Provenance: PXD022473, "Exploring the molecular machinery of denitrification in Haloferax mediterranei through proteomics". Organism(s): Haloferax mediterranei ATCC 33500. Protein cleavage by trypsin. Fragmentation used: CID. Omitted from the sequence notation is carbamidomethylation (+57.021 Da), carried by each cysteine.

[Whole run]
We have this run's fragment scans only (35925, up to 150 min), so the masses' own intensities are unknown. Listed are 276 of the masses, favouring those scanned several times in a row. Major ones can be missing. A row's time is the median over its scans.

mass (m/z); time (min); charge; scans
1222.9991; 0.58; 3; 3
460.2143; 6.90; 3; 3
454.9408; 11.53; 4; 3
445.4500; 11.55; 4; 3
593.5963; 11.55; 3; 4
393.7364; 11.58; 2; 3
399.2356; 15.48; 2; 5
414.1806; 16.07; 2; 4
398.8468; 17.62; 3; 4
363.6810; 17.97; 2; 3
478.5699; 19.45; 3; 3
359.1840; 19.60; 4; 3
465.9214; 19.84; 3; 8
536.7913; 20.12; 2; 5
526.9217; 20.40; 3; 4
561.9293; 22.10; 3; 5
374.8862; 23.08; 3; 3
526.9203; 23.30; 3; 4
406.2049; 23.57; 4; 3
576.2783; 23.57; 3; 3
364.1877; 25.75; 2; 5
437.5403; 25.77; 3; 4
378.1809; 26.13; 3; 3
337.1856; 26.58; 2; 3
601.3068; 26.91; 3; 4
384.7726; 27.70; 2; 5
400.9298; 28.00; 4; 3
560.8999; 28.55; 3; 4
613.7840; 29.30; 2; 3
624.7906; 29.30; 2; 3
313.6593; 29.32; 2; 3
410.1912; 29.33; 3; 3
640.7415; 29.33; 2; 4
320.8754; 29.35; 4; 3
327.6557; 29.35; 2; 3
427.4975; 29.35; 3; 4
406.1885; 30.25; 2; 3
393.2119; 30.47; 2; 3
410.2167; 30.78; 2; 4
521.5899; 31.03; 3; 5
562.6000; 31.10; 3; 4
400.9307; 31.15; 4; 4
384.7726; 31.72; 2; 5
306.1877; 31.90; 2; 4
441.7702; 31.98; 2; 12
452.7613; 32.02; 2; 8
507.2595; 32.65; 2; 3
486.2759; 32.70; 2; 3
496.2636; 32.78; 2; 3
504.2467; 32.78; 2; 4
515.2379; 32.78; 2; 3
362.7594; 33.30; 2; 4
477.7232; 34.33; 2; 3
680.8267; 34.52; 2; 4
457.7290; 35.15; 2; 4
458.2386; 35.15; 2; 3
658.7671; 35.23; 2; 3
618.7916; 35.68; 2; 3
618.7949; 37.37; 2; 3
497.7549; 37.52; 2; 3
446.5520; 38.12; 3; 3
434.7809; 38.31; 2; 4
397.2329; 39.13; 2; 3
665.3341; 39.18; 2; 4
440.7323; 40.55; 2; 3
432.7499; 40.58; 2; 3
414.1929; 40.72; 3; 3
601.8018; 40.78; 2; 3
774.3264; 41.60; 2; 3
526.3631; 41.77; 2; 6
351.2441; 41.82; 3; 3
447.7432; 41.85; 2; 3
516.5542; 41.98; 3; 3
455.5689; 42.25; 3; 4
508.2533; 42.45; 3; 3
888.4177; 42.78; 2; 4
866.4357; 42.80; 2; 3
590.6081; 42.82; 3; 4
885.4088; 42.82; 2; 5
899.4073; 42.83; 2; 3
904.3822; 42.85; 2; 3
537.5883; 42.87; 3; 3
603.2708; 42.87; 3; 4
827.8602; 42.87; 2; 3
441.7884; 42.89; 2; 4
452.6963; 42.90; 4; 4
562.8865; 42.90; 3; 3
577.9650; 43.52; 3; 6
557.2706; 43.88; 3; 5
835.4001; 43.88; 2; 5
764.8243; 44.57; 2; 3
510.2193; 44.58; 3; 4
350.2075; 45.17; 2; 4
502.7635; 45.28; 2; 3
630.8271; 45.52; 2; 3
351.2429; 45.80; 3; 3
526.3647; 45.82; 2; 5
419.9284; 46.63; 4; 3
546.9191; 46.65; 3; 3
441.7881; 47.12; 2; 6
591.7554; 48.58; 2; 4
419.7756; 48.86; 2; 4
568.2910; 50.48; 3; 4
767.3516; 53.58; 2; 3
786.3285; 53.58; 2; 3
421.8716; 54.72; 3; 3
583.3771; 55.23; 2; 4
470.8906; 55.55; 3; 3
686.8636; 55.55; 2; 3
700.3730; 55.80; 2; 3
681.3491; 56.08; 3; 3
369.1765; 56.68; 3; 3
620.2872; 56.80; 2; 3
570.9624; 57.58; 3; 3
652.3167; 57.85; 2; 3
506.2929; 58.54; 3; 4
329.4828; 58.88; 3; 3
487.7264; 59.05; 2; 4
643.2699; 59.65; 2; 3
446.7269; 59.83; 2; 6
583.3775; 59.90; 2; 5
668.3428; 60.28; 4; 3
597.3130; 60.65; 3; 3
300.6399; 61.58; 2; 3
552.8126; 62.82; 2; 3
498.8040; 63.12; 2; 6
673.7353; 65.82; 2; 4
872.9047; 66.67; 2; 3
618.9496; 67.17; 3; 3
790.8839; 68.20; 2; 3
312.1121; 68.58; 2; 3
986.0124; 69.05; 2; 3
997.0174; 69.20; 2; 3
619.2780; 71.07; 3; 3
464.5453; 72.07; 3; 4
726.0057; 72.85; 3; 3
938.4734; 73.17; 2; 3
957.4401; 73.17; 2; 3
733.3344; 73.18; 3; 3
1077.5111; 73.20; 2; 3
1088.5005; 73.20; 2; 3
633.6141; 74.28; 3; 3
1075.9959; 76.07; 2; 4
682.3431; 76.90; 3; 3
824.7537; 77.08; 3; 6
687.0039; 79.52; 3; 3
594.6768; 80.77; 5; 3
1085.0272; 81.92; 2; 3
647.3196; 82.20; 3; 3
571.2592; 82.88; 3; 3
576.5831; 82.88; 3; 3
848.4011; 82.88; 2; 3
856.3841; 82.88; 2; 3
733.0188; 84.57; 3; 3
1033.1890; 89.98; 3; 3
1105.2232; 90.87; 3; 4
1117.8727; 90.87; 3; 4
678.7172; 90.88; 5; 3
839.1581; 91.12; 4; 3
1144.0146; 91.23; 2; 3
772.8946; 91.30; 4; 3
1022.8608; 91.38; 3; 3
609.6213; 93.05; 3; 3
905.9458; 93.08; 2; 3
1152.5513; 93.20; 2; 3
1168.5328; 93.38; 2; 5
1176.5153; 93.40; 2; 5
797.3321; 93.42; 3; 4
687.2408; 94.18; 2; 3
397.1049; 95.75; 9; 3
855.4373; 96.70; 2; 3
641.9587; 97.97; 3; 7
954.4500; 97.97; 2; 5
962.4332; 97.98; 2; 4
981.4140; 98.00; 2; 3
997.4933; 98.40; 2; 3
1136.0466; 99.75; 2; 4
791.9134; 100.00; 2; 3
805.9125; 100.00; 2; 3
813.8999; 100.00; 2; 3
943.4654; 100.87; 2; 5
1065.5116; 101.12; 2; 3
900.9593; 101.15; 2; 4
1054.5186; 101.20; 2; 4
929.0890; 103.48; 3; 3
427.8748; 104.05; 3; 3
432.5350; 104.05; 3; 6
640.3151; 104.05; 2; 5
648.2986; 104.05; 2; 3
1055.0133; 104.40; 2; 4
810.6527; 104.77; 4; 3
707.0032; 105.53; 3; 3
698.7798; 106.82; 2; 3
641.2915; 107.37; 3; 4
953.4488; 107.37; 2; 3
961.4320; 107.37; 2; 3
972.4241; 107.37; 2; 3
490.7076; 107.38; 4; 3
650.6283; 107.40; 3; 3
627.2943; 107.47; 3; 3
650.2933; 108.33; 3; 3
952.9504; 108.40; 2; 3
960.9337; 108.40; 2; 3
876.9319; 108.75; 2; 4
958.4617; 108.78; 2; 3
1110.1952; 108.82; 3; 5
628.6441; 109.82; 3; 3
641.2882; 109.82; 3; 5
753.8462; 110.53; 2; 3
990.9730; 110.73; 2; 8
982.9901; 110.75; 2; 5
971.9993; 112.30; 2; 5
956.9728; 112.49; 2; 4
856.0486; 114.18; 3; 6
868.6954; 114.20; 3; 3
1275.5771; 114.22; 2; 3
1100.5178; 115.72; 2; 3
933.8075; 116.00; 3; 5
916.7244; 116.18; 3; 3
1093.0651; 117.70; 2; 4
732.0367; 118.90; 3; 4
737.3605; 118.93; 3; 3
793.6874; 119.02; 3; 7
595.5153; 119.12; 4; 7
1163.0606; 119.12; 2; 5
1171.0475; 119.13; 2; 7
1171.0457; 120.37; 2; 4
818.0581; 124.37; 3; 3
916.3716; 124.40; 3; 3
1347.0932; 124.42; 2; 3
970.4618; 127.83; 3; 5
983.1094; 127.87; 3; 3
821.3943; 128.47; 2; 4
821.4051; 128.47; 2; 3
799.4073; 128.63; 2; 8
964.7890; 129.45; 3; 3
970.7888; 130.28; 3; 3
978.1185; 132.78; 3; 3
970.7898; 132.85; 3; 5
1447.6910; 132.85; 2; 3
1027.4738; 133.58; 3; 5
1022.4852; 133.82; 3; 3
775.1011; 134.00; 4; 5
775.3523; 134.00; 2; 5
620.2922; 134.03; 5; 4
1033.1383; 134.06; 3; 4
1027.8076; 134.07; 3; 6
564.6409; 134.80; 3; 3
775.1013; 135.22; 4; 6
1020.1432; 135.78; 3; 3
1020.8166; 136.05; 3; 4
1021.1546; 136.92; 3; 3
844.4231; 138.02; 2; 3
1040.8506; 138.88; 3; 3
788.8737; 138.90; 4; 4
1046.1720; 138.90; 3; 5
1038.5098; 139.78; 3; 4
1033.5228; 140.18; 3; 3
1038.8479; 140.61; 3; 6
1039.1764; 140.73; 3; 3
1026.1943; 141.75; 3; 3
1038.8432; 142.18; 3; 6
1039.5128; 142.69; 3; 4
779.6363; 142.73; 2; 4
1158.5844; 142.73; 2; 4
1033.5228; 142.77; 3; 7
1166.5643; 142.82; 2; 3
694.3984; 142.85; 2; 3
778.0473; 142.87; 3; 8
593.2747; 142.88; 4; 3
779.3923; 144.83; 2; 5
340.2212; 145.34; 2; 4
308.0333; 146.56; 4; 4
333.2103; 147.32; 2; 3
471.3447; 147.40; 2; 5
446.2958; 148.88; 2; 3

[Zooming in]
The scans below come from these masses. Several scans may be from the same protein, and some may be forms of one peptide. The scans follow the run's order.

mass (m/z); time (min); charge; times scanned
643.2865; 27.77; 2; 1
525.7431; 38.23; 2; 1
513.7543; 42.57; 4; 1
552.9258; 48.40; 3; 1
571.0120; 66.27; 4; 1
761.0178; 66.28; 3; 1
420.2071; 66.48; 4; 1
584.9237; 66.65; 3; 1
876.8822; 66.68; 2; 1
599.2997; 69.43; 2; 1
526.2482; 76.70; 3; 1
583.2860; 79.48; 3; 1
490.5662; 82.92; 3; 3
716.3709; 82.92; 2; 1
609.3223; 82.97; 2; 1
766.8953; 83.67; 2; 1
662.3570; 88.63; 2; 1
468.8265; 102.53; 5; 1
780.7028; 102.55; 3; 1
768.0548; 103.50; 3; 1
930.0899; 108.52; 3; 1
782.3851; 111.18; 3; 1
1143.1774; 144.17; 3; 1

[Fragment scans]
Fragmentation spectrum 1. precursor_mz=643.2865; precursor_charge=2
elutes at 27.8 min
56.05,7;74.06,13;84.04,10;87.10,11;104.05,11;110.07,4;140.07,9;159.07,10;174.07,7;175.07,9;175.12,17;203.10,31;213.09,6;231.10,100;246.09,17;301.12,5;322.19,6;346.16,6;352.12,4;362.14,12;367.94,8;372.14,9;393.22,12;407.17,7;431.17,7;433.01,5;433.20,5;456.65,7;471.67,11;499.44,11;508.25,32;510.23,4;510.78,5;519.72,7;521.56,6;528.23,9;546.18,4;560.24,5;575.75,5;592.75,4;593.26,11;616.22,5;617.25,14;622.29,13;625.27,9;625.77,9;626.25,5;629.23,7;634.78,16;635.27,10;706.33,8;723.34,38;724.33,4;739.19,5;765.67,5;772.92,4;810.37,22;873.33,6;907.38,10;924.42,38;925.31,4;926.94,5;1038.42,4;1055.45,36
What each peak is:
| m/z | ion |
|---|---|
| 175.12 | y1 |
| 322.19 | y2 |
| 393.22 | y3 |
| 508.25 | y4 |
| 622.29 | y5 |
| 723.34 | y6 |
| 810.37 | y7 |
| 924.42 | y8 |
| 1055.45 | y9 |
| 528.23 | y9++ |
| 592.75 | y10++ |
| 231.10 | b2 |
| 362.14 | b3 |
| 907.38 | y8-NH3 |
| 1038.42 | y9-NH3 |
| 519.72 | y9-NH3++ |
| 213.09 | b2-H2O |
| 546.18 | b5-NH3 |
| 74.06 | a1 |
| 203.10 | a2 |
| 246.09 | int MN |
| 84.04 | imm(E-H2O) |
| 104.05 | imm(M) |
Peptide: TEMNSTNDAFR (confidence 0.90)

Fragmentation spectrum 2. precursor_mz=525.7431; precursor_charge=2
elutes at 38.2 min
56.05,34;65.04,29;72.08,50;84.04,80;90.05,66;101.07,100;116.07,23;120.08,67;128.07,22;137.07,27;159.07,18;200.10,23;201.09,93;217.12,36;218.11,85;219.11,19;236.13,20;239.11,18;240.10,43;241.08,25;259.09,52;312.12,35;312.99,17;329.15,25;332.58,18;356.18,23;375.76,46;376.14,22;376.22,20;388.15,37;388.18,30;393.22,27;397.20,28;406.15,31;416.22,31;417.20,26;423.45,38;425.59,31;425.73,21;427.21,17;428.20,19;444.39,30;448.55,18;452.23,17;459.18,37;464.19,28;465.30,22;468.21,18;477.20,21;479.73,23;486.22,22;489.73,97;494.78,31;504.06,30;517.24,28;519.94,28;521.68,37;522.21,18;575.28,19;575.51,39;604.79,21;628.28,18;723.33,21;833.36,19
What each peak is:
| m/z | ion |
|---|---|
| 90.05 | y1 |
| 218.11 | y2 |
| 259.09 | b2 |
| 477.20 | b4 |
| 833.36 | b7 |
| 200.10 | y2-H2O |
| 201.09 | y2-NH3 |
| 329.15 | y3-NH3 |
| 628.28 | y6-NH3 |
| 241.08 | b2-H2O |
| 388.15 | b3-H2O |
| 459.18 | b4-H2O |
| 72.08 | imm(V) |
| 84.04 | imm(E-H2O) |
| 101.07 | imm(Q) |
| 120.08 | imm(F) |
Peptide: EEFAEVQQA (confidence 0.98)

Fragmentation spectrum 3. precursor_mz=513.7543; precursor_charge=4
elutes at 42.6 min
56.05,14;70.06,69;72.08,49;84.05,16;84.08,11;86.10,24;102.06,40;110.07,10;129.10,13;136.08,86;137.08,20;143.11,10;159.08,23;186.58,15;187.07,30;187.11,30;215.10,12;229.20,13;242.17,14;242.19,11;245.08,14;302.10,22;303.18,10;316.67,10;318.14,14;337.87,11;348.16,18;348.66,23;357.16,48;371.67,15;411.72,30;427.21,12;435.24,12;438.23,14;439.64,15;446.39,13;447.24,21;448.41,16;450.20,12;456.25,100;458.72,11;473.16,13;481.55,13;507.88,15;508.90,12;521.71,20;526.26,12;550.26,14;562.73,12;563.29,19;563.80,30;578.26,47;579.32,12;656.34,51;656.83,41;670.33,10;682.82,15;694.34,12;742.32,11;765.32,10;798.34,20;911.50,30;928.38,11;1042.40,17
What each peak is:
| m/z | ion |
|---|---|
| 911.50 | y8 |
| 456.25 | y8++ |
| 563.29 | y10++ |
| 656.34 | y12++ |
| 578.26 | b4 |
| 798.34 | b6 |
| 1042.40 | b8 |
| 521.71 | b8++ |
| 447.24 | y8-H2O++ |
| 562.73 | b9-NH3++ |
| 550.26 | a4 |
| 159.08 | int GE-CO |
| 187.07 | int GE |
| 187.11 | int DV-CO |
| 215.10 | int DV |
| 70.06 | imm(P) |
| 72.08 | imm(V) |
| 86.10 | imm(L/I) |
| 102.06 | imm(E) |
| 136.08 | imm(Y) |
| 137.08 | imm(Y) M+1 |
Peptide: YREEYGEDVPLRPDDKA (confidence 0.90)

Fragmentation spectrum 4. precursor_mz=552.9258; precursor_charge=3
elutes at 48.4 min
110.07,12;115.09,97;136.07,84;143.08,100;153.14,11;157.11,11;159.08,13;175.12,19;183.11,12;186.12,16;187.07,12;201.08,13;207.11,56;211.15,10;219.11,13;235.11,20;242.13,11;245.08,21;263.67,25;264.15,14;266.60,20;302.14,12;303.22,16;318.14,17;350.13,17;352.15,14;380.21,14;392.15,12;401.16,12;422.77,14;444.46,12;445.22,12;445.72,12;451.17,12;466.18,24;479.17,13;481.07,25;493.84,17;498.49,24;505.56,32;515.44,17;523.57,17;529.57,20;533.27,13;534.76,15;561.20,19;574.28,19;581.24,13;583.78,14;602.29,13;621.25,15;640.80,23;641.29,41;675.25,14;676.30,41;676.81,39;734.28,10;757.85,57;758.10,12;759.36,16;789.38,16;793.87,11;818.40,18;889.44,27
What each peak is:
| m/z | ion |
|---|---|
| 175.12 | y1 |
| 303.22 | y2 |
| 533.27 | y4 |
| 818.40 | y7 |
| 889.44 | y8 |
| 445.22 | y8++ |
| 640.80 | y11++ |
| 757.85 | y13++ |
| 143.08 | b2 |
| 621.25 | b6 |
| 574.28 | y10-H2O++ |
| 115.09 | a2 |
| 350.13 | int YAD |
| 392.15 | int DEF |
| 479.17 | int YADE |
| 136.07 | imm(Y) |
| 445.72 | y8++ M+1 |
Peptide: AAYADEFAADVDDKR (confidence 0.99)

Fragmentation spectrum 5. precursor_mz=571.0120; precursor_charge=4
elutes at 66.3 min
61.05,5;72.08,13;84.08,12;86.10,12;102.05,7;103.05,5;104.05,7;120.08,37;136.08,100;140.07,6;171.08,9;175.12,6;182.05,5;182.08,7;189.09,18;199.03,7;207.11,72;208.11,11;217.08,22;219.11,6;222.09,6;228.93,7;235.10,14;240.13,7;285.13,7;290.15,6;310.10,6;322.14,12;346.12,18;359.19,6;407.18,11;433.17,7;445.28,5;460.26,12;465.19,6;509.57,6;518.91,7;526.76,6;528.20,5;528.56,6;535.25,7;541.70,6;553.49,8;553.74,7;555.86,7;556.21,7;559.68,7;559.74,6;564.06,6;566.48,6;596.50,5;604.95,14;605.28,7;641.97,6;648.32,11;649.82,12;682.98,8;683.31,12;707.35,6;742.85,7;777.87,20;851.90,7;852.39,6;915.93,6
What each peak is:
| m/z | ion |
|---|---|
| 175.12 | y1 |
| 290.15 | y2 |
| 460.26 | y4 |
| 648.32 | y6 |
| 777.87 | y14++ |
| 518.91 | y14+++ |
| 915.93 | y16++ |
| 682.98 | y18+++ |
| 235.10 | b2 |
| 322.14 | b3 |
| 433.17 | b4-H2O |
| 207.11 | a2 |
| 171.08 | int TS-H2O |
| 189.09 | int TS |
| 217.08 | int SE |
| 219.11 | int FA |
| 346.12 | int SEE |
| 359.19 | int TSVA |
| 72.08 | imm(V) |
| 102.05 | imm(E) |
| 120.08 | imm(F) |
| 136.08 | imm(Y) |
| 683.31 | y18+++ M+1 |
Peptide: AYSEEFAADVEHFHTSVADR (confidence 0.90)

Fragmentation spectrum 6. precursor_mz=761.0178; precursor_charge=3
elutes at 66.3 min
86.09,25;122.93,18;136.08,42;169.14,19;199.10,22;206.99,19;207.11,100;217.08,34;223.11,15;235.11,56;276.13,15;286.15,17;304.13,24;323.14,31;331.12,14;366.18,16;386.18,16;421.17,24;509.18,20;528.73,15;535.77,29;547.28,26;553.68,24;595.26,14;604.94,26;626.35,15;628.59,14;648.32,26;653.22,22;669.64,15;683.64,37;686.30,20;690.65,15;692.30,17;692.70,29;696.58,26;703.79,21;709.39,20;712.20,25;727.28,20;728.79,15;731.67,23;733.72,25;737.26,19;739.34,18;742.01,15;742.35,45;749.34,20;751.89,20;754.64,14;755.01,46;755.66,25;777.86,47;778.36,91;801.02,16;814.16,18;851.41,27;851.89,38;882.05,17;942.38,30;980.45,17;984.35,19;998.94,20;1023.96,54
Same neutral mass as scan 5, in a different charge state and at about the same time. Recurring here: that scan's b2, y6 and y14++.
What each peak is:
| m/z | ion |
|---|---|
| 547.28 | y5 |
| 648.32 | y6 |
| 742.35 | y13++ |
| 777.86 | y14++ |
| 851.41 | y15++ |
| 980.45 | y17++ |
| 1023.96 | y18++ |
| 235.11 | b2 |
| 727.28 | b6 |
| 304.13 | b3-H2O |
| 207.11 | a2 |
| 755.01 | precursor-H2O+++ |
| 386.18 | int FHT |
| 509.18 | int YSEE |
| 136.08 | imm(Y) |
Peptide: AYSEEFAADVEHFHTSVADR (confidence 0.90)

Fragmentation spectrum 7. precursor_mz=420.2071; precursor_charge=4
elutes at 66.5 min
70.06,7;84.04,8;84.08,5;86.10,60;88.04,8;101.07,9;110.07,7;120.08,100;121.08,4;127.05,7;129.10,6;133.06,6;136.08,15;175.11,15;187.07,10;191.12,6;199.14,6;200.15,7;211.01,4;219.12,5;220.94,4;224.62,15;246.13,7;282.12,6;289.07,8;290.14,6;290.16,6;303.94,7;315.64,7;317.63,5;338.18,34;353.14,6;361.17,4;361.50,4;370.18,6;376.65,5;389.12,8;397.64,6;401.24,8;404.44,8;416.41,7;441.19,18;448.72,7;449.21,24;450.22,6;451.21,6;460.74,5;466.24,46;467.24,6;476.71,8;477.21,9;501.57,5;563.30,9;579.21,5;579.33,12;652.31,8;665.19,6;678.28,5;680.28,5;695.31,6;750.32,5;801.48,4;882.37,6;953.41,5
What each peak is:
| m/z | ion |
|---|---|
| 338.18 | y2 |
| 466.24 | y3 |
| 579.33 | y4 |
| 290.16 | y4++ |
| 695.31 | b6 |
| 441.19 | b8++ |
| 476.71 | b9++ |
| 449.21 | y3-NH3 |
| 579.21 | b5-NH3 |
| 678.28 | b6-NH3 |
| 187.07 | int AD |
| 84.04 | imm(Q-NH3) |
| 86.10 | imm(L/I) |
| 101.07 | imm(Q) |
| 110.07 | imm(H) |
| 120.08 | imm(F) |
| 136.08 | imm(Y) |
Peptide: (+43.01)-DGHKDVADAFLQYR (confidence 0.20); DGHK(+43.01)DVADAFLQYR (confidence 0.15); none of these (confidence 0.65)

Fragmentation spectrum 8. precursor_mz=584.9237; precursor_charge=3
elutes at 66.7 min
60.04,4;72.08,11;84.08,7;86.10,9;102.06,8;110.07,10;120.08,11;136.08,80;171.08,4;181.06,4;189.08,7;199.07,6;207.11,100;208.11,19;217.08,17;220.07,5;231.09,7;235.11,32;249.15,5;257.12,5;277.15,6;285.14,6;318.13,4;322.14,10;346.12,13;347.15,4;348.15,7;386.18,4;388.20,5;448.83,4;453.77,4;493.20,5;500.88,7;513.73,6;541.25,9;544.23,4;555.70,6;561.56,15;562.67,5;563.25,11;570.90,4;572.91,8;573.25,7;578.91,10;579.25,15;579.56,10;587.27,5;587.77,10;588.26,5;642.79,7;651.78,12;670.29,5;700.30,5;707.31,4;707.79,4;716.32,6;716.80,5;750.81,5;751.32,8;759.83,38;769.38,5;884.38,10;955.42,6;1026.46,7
Compared with scan 5, the neutral mass is about 528.27 Da lighter. Shared peaks include scan 5's b2 and b3. Moved by the same mass, divided by the ion's charge: scan 5's y14++ to 513.73 (y9++ here), y16++ to 651.78 (y11++ here).
What each peak is:
| m/z | ion |
|---|---|
| 257.12 | y2 |
| 541.25 | y4 |
| 670.29 | y5 |
| 769.38 | y6 |
| 884.38 | y7 |
| 955.42 | y8 |
| 1026.46 | y9 |
| 513.73 | y9++ |
| 587.27 | y10++ |
| 651.78 | y11++ |
| 716.32 | y12++ |
| 759.83 | y13++ |
| 235.11 | b2 |
| 322.14 | b3 |
| 102.06 | y1-H2O |
| 386.18 | y3-H2O |
| 642.79 | y11-H2O++ |
| 707.31 | y12-H2O++ |
| 750.81 | y13-H2O++ |
| 207.11 | a2 |
| 578.91 | precursor-H2O+++ |
| 579.25 | precursor-NH3+++ |
| 189.08 | int SE-CO |
| 199.07 | int SE-H2O |
| 217.08 | int SE |
| 285.14 | int HF |
| 346.12 | int SEE |
| 348.15 | int EFA |
| 60.04 | imm(S) |
| 72.08 | imm(V) |
| 110.07 | imm(H) |
| 120.08 | imm(F) |
| 136.08 | imm(Y) |
| 751.32 | y13-H2O++ M+1 |
Peptide: AYSEEFAADVEHFHT (confidence 0.99)

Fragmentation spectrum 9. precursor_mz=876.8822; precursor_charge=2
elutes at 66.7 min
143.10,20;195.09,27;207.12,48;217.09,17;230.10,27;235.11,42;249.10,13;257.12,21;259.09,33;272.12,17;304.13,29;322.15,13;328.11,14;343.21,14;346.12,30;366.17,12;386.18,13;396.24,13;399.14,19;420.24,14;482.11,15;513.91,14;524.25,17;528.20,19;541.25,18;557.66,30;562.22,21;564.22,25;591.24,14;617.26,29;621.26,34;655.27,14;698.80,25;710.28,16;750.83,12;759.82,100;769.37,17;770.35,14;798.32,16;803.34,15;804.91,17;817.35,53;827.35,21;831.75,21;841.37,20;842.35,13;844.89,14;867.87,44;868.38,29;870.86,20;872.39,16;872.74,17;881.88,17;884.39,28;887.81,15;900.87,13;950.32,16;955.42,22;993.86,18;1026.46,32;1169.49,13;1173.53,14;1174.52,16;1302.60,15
Same neutral mass as scan 8, in a different charge state and at about the same time. Recurring here: scan 8's b2, y4, y6, y7, y8, y9 and y13++.
What each peak is:
| m/z | ion |
|---|---|
| 541.25 | y4 |
| 769.37 | y6 |
| 884.39 | y7 |
| 955.42 | y8 |
| 1026.46 | y9 |
| 1173.53 | y10 |
| 1302.60 | y11 |
| 759.82 | y13++ |
| 841.37 | y14++ |
| 235.11 | b2 |
| 798.32 | b7 |
| 817.35 | b14++ |
| 386.18 | y3-H2O |
| 750.83 | y13-H2O++ |
| 304.13 | b3-H2O |
| 562.22 | b5-H2O |
| 207.12 | a2 |
| 867.87 | precursor-H2O++ |
| 868.38 | precursor-NH3++ |
| 259.09 | int EE |
| 346.12 | int SEE |
Peptide: AYSEEFAADVEHFHT (confidence 0.99)

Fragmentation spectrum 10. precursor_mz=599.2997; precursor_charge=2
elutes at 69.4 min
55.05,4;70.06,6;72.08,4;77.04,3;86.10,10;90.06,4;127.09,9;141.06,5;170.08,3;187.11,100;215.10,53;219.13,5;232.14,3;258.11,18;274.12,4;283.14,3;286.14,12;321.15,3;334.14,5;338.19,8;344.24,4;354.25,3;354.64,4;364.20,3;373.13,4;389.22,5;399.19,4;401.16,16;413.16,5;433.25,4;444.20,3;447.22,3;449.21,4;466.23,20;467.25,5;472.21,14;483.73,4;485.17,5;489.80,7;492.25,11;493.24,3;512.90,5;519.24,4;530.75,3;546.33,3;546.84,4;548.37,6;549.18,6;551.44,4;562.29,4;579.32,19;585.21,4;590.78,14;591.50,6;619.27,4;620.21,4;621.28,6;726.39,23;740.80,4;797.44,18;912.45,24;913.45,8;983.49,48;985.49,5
What each peak is:
| m/z | ion |
|---|---|
| 338.19 | y2 |
| 466.23 | y3 |
| 579.32 | y4 |
| 726.39 | y5 |
| 797.44 | y6 |
| 912.45 | y7 |
| 983.49 | y8 |
| 492.25 | y8++ |
| 215.10 | b2 |
| 286.14 | b3 |
| 401.16 | b4 |
| 472.21 | b5 |
| 619.27 | b6 |
| 321.15 | y2-NH3 |
| 449.21 | y3-NH3 |
| 562.29 | y4-NH3 |
| 483.73 | y8-NH3++ |
| 187.11 | a2 |
| 590.78 | precursor-NH3++ |
| 258.11 | int ADA |
| 447.22 | int DAFL |
| 72.08 | imm(V) |
| 86.10 | imm(L/I) |
Peptide: DVADAFLQYR (confidence 0.99)

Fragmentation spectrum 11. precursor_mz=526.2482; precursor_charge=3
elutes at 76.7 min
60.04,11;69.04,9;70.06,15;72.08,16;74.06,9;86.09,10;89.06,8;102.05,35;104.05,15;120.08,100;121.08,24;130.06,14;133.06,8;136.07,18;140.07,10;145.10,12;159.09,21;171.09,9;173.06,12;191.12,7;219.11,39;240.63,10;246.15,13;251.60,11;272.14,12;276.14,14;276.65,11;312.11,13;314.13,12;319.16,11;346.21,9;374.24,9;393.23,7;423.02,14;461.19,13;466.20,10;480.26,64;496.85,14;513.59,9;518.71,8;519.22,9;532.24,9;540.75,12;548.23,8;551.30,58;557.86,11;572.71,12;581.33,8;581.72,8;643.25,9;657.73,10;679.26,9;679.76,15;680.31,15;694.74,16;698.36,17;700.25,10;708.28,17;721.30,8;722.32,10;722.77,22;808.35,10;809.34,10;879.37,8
What each peak is:
| m/z | ion |
|---|---|
| 480.26 | y4 |
| 240.63 | y4++ |
| 551.30 | y5 |
| 698.36 | y6 |
| 219.11 | b2 |
| 879.37 | b8 |
| 532.24 | b5-H2O |
| 191.12 | a2 |
| 74.06 | imm(T) |
| 102.05 | imm(E) |
| 120.08 | imm(F) |
Peptide: AFETTEEAFASFAR (confidence 0.90)

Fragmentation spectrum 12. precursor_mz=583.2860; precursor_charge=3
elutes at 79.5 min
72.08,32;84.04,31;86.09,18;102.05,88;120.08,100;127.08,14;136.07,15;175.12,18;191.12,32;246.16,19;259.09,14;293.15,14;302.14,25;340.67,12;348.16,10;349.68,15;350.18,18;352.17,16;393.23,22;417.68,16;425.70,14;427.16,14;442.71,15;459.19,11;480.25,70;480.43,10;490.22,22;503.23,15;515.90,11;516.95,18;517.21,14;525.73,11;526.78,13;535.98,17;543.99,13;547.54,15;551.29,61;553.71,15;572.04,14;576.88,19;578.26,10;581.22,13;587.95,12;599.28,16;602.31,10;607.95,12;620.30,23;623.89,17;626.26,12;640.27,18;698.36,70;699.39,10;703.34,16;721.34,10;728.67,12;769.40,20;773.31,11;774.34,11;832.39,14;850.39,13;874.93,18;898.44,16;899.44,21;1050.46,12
Relative to scan 11, the neutral mass is about 171.11 Da heavier. The peaks in common include that scan's y4, y5 and y6. Moved by the same mass: scan 11's b8 to 1050.46 (b9 here).
What each peak is:
| m/z | ion |
|---|---|
| 175.12 | y1 |
| 246.16 | y2 |
| 393.23 | y3 |
| 480.25 | y4 |
| 551.29 | y5 |
| 698.36 | y6 |
| 349.68 | y6++ |
| 769.40 | y7 |
| 898.44 | y8 |
| 620.30 | b5 |
| 721.34 | b6 |
| 850.39 | b7 |
| 425.70 | b7++ |
| 490.22 | b8++ |
| 1050.46 | b9 |
| 525.73 | b9++ |
| 599.28 | b10++ |
| 602.31 | b5-H2O |
| 302.14 | b5-NH3++ |
| 703.34 | b6-H2O |
| 352.17 | b6-H2O++ |
| 832.39 | b7-H2O |
| 102.05 | imm(E) |
| 120.08 | imm(F) |
Peptide: (+43.01)-KAFETTEEAFASFAR (confidence 0.65); K(+43.01)AFETTEEAFASFAR (confidence 0.05); none of these (confidence 0.30)

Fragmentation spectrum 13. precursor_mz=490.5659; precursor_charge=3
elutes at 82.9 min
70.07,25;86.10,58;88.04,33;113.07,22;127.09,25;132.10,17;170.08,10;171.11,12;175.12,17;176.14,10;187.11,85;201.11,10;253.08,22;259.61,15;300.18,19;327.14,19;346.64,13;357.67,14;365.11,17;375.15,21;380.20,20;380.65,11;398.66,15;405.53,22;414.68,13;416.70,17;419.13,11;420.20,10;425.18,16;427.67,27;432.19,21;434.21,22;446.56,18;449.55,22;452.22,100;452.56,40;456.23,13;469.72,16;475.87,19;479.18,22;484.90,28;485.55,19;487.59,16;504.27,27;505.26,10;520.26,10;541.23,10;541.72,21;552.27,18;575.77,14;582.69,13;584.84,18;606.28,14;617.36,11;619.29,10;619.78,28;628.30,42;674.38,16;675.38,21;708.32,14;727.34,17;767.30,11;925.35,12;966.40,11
What each peak is:
| m/z | ion |
|---|---|
| 175.12 | y1 |
| 504.27 | y4 |
| 617.36 | y5 |
| 674.38 | y6 |
| 520.26 | y9++ |
| 628.30 | y11++ |
| 452.22 | y12+++ |
| 966.40 | b9 |
| 300.18 | y5-H2O++ |
| 575.77 | y10-H2O++ |
| 619.29 | y11-H2O++ |
| 619.78 | y11-NH3++ |
| 187.11 | a2 |
| 484.90 | precursor-NH3+++ |
| 86.10 | imm(L/I) |
Peptide: DVSELVDGIDTLR with a calcium ion in place of two protons (+37.947 Da) (unlocalised) (confidence 0.90)

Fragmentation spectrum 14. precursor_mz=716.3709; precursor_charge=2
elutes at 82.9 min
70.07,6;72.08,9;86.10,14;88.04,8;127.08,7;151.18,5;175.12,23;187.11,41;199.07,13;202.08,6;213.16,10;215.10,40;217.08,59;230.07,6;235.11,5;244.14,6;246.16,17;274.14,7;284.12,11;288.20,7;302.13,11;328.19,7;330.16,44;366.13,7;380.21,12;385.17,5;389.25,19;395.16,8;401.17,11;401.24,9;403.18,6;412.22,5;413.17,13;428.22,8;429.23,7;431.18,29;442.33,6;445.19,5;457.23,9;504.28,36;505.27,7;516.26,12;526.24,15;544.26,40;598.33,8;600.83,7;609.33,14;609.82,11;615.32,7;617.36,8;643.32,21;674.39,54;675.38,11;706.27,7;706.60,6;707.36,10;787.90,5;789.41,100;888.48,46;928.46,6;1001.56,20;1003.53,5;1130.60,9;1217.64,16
Compared with scan 13, the neutral mass is about 37.95 Da lighter. Recurring here: that scan's y1, y4, y5 and y6. Moved by the same mass, divided by the ion's charge: that scan's b9 to 928.46, y11++ to 609.33.
What each peak is:
| m/z | ion |
|---|---|
| 175.12 | y1 |
| 288.20 | y2 |
| 389.25 | y3 |
| 504.28 | y4 |
| 617.36 | y5 |
| 674.39 | y6 |
| 789.41 | y7 |
| 888.48 | y8 |
| 1001.56 | y9 |
| 1130.60 | y10 |
| 1217.64 | y11 |
| 609.33 | y11++ |
| 215.10 | b2 |
| 302.13 | b3 |
| 431.18 | b4 |
| 544.26 | b5 |
| 643.32 | b6 |
| 928.46 | b9 |
| 284.12 | b3-H2O |
| 413.17 | b4-H2O |
| 526.24 | b5-H2O |
| 187.11 | a2 |
| 274.14 | a3 |
| 516.26 | a5 |
| 707.36 | precursor-H2O++ |
| 199.07 | int SE-H2O |
| 217.08 | int SE |
| 328.19 | int LVD |
| 330.16 | int SEL |
| 401.17 | int DGID |
| 429.23 | int VSEL |
| 457.23 | int ELVD |
| 72.08 | imm(V) |
| 86.10 | imm(L/I) |
Peptide: DVSELVDGIDTLR (confidence 0.99)

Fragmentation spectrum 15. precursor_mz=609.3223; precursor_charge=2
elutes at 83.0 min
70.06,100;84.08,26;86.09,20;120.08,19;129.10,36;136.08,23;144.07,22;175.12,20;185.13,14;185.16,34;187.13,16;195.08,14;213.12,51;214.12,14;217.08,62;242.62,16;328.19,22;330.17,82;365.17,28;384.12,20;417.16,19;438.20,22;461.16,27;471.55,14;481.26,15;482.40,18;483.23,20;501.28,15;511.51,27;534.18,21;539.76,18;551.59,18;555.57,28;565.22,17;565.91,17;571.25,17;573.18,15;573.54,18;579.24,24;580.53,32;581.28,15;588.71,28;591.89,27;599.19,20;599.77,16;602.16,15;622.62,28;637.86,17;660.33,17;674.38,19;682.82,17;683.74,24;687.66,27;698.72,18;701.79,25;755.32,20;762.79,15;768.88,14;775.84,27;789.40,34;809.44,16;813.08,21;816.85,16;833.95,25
Against scan 14, this peptide measures about 214.10 Da lighter. Shared peaks include scan 14's y1, y6 and y7. Moved by the same mass: scan 14's b4 to 217.08 (b2 here), b5 to 330.17 (b3 here).
What each peak is:
| m/z | ion |
|---|---|
| 175.12 | y1 |
| 674.38 | y6 |
| 789.40 | y7 |
| 501.28 | y9++ |
| 217.08 | b2 |
| 330.17 | b3 |
| 86.09 | imm(L/I) |
Peptide: SELVDGIDTLR (confidence 0.98)

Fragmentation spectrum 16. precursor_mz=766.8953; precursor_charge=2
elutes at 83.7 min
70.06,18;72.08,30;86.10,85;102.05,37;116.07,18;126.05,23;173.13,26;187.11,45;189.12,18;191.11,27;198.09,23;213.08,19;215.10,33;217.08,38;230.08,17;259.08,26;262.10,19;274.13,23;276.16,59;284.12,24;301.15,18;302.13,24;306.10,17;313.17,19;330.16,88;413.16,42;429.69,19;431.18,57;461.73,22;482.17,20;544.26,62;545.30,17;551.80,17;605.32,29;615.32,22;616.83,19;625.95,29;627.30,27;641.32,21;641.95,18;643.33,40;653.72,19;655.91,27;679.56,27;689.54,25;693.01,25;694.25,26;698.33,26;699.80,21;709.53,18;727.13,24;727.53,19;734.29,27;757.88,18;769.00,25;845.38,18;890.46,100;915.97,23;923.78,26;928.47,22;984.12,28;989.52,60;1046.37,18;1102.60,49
Against scan 14, the neutral mass is about 101.05 Da heavier. The peaks in common include that scan's b2, b3, b4, b5, b6 and b9. Moved by the same mass: that scan's y1 to 276.16 (y2 here), y4 to 605.32 (y5 here), y7 to 890.46 (y8 here), y8 to 989.52 (y9 here), y9 to 1102.60 (y10 here).
What each peak is:
| m/z | ion |
|---|---|
| 276.16 | y2 |
| 605.32 | y5 |
| 890.46 | y8 |
| 989.52 | y9 |
| 1102.60 | y10 |
| 551.80 | y10++ |
| 215.10 | b2 |
| 302.13 | b3 |
| 431.18 | b4 |
| 544.26 | b5 |
| 643.33 | b6 |
| 928.47 | b9 |
| 102.05 | y1-H2O |
| 284.12 | b3-H2O |
| 187.11 | a2 |
| 274.13 | a3 |
| 757.88 | precursor-H2O++ |
| 217.08 | int SE |
| 330.16 | int SEL |
| 72.08 | imm(V) |
| 86.10 | imm(L/I) |
Peptide: DVSELVDGIDTLRT (confidence 0.99)

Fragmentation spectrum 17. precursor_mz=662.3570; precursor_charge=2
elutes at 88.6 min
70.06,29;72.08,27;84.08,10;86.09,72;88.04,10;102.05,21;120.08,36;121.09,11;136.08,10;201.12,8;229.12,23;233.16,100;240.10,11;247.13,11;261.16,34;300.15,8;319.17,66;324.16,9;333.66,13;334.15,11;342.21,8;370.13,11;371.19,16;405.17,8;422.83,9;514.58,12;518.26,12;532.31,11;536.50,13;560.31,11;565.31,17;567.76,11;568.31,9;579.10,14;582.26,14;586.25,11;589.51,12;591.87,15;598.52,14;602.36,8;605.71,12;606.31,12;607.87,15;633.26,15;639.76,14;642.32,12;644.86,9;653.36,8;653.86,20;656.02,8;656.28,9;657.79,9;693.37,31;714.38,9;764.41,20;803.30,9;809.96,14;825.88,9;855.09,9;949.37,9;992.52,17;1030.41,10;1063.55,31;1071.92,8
What each peak is:
| m/z | ion |
|---|---|
| 319.17 | y3 |
| 565.31 | y5 |
| 693.37 | y6 |
| 764.41 | y7 |
| 992.52 | y9 |
| 1063.55 | y10 |
| 261.16 | b2 |
| 560.31 | b5 |
| 233.16 | a2 |
| 72.08 | imm(V) |
| 86.09 | imm(L/I) |
| 88.04 | imm(D) |
| 120.08 | imm(F) |
Peptide: LFADLAQFVGSR (confidence 0.99)

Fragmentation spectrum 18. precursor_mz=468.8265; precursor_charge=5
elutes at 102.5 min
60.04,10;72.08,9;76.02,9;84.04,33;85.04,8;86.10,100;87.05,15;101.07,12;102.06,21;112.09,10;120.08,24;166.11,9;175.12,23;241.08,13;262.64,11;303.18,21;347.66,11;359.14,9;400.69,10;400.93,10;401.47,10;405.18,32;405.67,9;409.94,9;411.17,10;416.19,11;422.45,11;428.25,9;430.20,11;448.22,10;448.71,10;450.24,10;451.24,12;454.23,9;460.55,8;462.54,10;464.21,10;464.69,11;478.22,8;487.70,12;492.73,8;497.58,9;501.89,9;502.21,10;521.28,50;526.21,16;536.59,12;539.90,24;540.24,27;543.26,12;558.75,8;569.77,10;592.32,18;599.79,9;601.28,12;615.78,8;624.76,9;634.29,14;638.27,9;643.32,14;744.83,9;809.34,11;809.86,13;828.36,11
What each peak is:
| m/z | ion |
|---|---|
| 175.12 | y1 |
| 303.18 | y2 |
| 450.24 | y3 |
| 521.28 | y4 |
| 592.32 | y5 |
| 543.26 | y9++ |
| 599.79 | y10++ |
| 643.32 | y11++ |
| 828.36 | b7 |
| 464.21 | b8++ |
| 241.08 | b2-H2O |
| 405.67 | b7-H2O++ |
| 809.34 | b14-H2O++ |
| 102.06 | a1 |
| 428.25 | int VQSL |
| 60.04 | imm(S) |
| 72.08 | imm(V) |
| 84.04 | imm(E-H2O) |
| 86.10 | imm(L/I) |
| 112.09 | imm(R-NH3) |
| 120.08 | imm(F) |
Peptide: EEFHGVEVQSLLDNIAAFQR with a calcium ion in place of two protons (+37.947 Da) (unlocalised) (confidence 0.90)

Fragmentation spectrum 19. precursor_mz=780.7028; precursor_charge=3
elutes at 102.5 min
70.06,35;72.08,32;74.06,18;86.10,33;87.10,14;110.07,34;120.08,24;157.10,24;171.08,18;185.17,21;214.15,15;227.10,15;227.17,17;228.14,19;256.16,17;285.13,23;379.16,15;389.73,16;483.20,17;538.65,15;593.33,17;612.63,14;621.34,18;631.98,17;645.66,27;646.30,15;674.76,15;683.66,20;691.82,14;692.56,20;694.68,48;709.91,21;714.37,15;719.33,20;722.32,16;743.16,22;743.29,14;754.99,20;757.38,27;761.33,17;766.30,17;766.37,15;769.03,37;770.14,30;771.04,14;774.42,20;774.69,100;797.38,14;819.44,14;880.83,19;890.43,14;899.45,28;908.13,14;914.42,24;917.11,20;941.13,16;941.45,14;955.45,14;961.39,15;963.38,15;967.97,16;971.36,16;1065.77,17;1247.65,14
What each peak is: none
Peptide: none found

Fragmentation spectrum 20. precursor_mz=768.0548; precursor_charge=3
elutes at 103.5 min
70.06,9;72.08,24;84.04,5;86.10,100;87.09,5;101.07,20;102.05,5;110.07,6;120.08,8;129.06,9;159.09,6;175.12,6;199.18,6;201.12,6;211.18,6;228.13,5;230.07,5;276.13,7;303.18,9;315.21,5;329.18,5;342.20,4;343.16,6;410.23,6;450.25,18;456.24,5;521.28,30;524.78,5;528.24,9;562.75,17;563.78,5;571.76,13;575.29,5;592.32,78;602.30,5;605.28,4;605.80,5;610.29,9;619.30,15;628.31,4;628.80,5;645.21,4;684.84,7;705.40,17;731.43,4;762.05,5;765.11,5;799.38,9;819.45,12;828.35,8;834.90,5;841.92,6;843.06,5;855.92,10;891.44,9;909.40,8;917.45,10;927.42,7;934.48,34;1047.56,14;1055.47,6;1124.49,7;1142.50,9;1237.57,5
Against scan 18, the neutral mass is about 37.95 Da lighter. The peaks in common include that scan's b7, y1, y2, y3, y4 and y5.
What each peak is:
| m/z | ion |
|---|---|
| 175.12 | y1 |
| 303.18 | y2 |
| 450.25 | y3 |
| 521.28 | y4 |
| 592.32 | y5 |
| 705.40 | y6 |
| 819.45 | y7 |
| 410.23 | y7++ |
| 934.48 | y8 |
| 1047.56 | y9 |
| 828.35 | b7 |
| 927.42 | b8 |
| 1055.47 | b9 |
| 528.24 | b9++ |
| 1142.50 | b10 |
| 571.76 | b10++ |
| 628.31 | b11++ |
| 684.84 | b12++ |
| 799.38 | b14++ |
| 855.92 | b15++ |
| 891.44 | b16++ |
| 575.29 | y5-NH3 |
| 917.45 | y8-NH3 |
| 909.40 | b8-H2O |
| 1124.49 | b10-H2O |
| 562.75 | b10-H2O++ |
| 1237.57 | b11-H2O |
| 619.30 | b11-H2O++ |
| 102.05 | a1 |
| 762.05 | precursor-H2O+++ |
| 201.12 | int SL |
| 228.13 | int VQ |
| 342.20 | int LLD |
| 343.16 | int LDN |
| 456.24 | int VEVQ |
| 72.08 | imm(V) |
| 84.04 | imm(E-H2O) |
| 86.10 | imm(L/I) |
| 101.07 | imm(Q) |
| 110.07 | imm(H) |
| 120.08 | imm(F) |
Peptide: EEFHGVEVQSLLDNIAAFQR (confidence 0.99)

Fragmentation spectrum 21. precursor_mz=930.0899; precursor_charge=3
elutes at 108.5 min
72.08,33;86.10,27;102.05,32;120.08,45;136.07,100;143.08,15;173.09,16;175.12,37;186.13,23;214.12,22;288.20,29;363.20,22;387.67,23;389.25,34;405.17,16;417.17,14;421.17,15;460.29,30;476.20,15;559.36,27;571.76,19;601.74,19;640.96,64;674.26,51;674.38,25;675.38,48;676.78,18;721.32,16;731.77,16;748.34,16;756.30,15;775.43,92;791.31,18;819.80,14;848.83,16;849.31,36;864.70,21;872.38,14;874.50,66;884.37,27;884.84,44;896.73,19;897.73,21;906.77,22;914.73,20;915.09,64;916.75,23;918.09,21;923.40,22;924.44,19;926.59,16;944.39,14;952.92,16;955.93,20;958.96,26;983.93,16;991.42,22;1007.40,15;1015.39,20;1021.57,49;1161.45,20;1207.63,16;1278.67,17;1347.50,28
What each peak is:
| m/z | ion |
|---|---|
| 175.12 | y1 |
| 288.20 | y2 |
| 389.25 | y3 |
| 460.29 | y4 |
| 559.36 | y5 |
| 674.38 | y6 |
| 775.43 | y7 |
| 874.50 | y8 |
| 1021.57 | y9 |
| 1207.63 | y11 |
| 1278.67 | y12 |
| 1161.45 | b10 |
| 1347.50 | b12 |
| 674.26 | b12++ |
| 791.31 | b14++ |
| 848.83 | b15++ |
| 1007.40 | b18++ |
| 186.13 | y3-H2O++ |
| 173.09 | a2 |
| 421.17 | int DAYA |
| 72.08 | imm(V) |
| 86.10 | imm(L/I) |
| 102.05 | imm(E) |
| 120.08 | imm(F) |
| 136.07 | imm(Y) |
Peptide: AEMDETHEAFDAYADAFVTDVATLR (confidence 0.99)

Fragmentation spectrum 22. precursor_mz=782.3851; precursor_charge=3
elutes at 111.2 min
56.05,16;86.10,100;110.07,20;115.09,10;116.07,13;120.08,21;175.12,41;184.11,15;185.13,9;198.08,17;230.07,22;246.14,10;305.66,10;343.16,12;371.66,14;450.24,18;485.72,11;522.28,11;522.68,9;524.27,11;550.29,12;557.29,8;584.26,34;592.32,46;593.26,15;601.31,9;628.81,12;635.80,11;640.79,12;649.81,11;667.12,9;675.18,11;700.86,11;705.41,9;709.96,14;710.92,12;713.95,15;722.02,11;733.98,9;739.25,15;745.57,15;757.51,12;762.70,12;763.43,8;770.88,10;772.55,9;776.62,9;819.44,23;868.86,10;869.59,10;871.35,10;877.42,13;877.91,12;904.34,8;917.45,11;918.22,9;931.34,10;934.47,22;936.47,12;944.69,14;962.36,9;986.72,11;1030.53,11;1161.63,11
Against scan 20, this peptide measures about 42.99 Da heavier. Shared peaks include that scan's y3, y5, y6, y7 and y8. Shifted by that mass, divided by the ion's charge: scan 20's b7 to 871.35, b10++ to 593.26, b11++ to 649.81, b15++ to 877.42.
What each peak is:
| m/z | ion |
|---|---|
| 450.24 | y3 |
| 592.32 | y5 |
| 705.41 | y6 |
| 819.44 | y7 |
| 934.47 | y8 |
| 371.66 | b6++ |
| 871.35 | b7 |
| 485.72 | b8++ |
| 593.26 | b10++ |
| 649.81 | b11++ |
| 877.42 | b15++ |
| 917.45 | y8-NH3 |
| 1030.53 | y9-NH3 |
| 584.26 | b10-H2O++ |
| 640.79 | b11-H2O++ |
| 185.13 | int IA |
| 343.16 | int LDN |
| 86.10 | imm(L/I) |
| 110.07 | imm(H) |
| 120.08 | imm(F) |
Peptide: (+43.01)-EEFHGVEVQSLLDNIAAFQR (confidence 0.75); none of these (confidence 0.25)

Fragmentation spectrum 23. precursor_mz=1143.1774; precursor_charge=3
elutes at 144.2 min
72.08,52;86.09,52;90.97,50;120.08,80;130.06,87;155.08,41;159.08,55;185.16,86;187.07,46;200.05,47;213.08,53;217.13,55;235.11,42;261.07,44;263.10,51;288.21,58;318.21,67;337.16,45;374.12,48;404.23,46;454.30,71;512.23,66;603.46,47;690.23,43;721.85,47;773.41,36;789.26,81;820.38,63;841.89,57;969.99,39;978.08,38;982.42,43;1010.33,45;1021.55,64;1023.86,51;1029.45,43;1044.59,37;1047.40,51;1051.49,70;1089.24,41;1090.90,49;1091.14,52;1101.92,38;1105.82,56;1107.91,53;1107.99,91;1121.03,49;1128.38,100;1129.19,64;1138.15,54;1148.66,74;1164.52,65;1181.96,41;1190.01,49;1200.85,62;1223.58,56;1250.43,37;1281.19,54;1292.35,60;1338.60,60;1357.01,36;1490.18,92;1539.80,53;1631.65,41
What each peak is: none
Peptide: no peptide assigned

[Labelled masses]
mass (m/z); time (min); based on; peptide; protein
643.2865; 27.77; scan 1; TEMNSTNDAFR; gvpC
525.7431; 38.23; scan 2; EEFAEVQQA; gvpC
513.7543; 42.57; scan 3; YREEYGEDVPLRPDDKA; gvpC
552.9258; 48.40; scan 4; AAYADEFAADVDDKR; gvpC
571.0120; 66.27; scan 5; AYSEEFAADVEHFHTSVADR; gvpC
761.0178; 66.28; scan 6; AYSEEFAADVEHFHTSVADR; gvpC
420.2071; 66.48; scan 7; (+43.01)-DGHKDVADAFLQYR (only a guess); gvpC, if the peptide is right
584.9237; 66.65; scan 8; AYSEEFAADVEHFHT; gvpC
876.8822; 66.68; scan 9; AYSEEFAADVEHFHT; gvpC
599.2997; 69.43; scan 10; DVADAFLQYR; gvpC
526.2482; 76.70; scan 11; AFETTEEAFASFAR; gvpC
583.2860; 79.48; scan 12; (+43.01)-KAFETTEEAFASFAR (uncertain); gvpC, if the peptide is right
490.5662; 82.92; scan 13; DVSELVDGIDTLR with a calcium ion in place of two protons (+37.947 Da) (unlocalised); gvpC
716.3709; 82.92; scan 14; DVSELVDGIDTLR; gvpC
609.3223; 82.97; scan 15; SELVDGIDTLR; gvpC
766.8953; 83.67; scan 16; DVSELVDGIDTLRT; gvpC
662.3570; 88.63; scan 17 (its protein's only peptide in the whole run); LFADLAQFVGSR; gch3 (rests on one peptide)
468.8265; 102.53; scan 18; EEFHGVEVQSLLDNIAAFQR, carrying a calcium ion in place of two protons (+37.947 Da) at an undetermined site; gvpC
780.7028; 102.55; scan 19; unknown; -
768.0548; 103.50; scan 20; EEFHGVEVQSLLDNIAAFQR; gvpC
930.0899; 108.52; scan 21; AEMDETHEAFDAYADAFVTDVATLR; gvpC
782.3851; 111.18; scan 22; (+43.01)-EEFHGVEVQSLLDNIAAFQR (uncertain); gvpC, if the peptide is right
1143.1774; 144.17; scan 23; unknown; -

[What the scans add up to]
- Scans 1, 2, 3, 4, 5, 6, 8, 9, 10, 11, 13, 14, 15, 16, 18, 20 and 21: 13 peptides of Gas vesicle protein C (gvpC, Q02228). These scans cover residues 15-23, 25-83, 116-140, 190-219, 227-240 and 365-381 of its 381 residues. Scans 7, 12 and 22 may belong here too.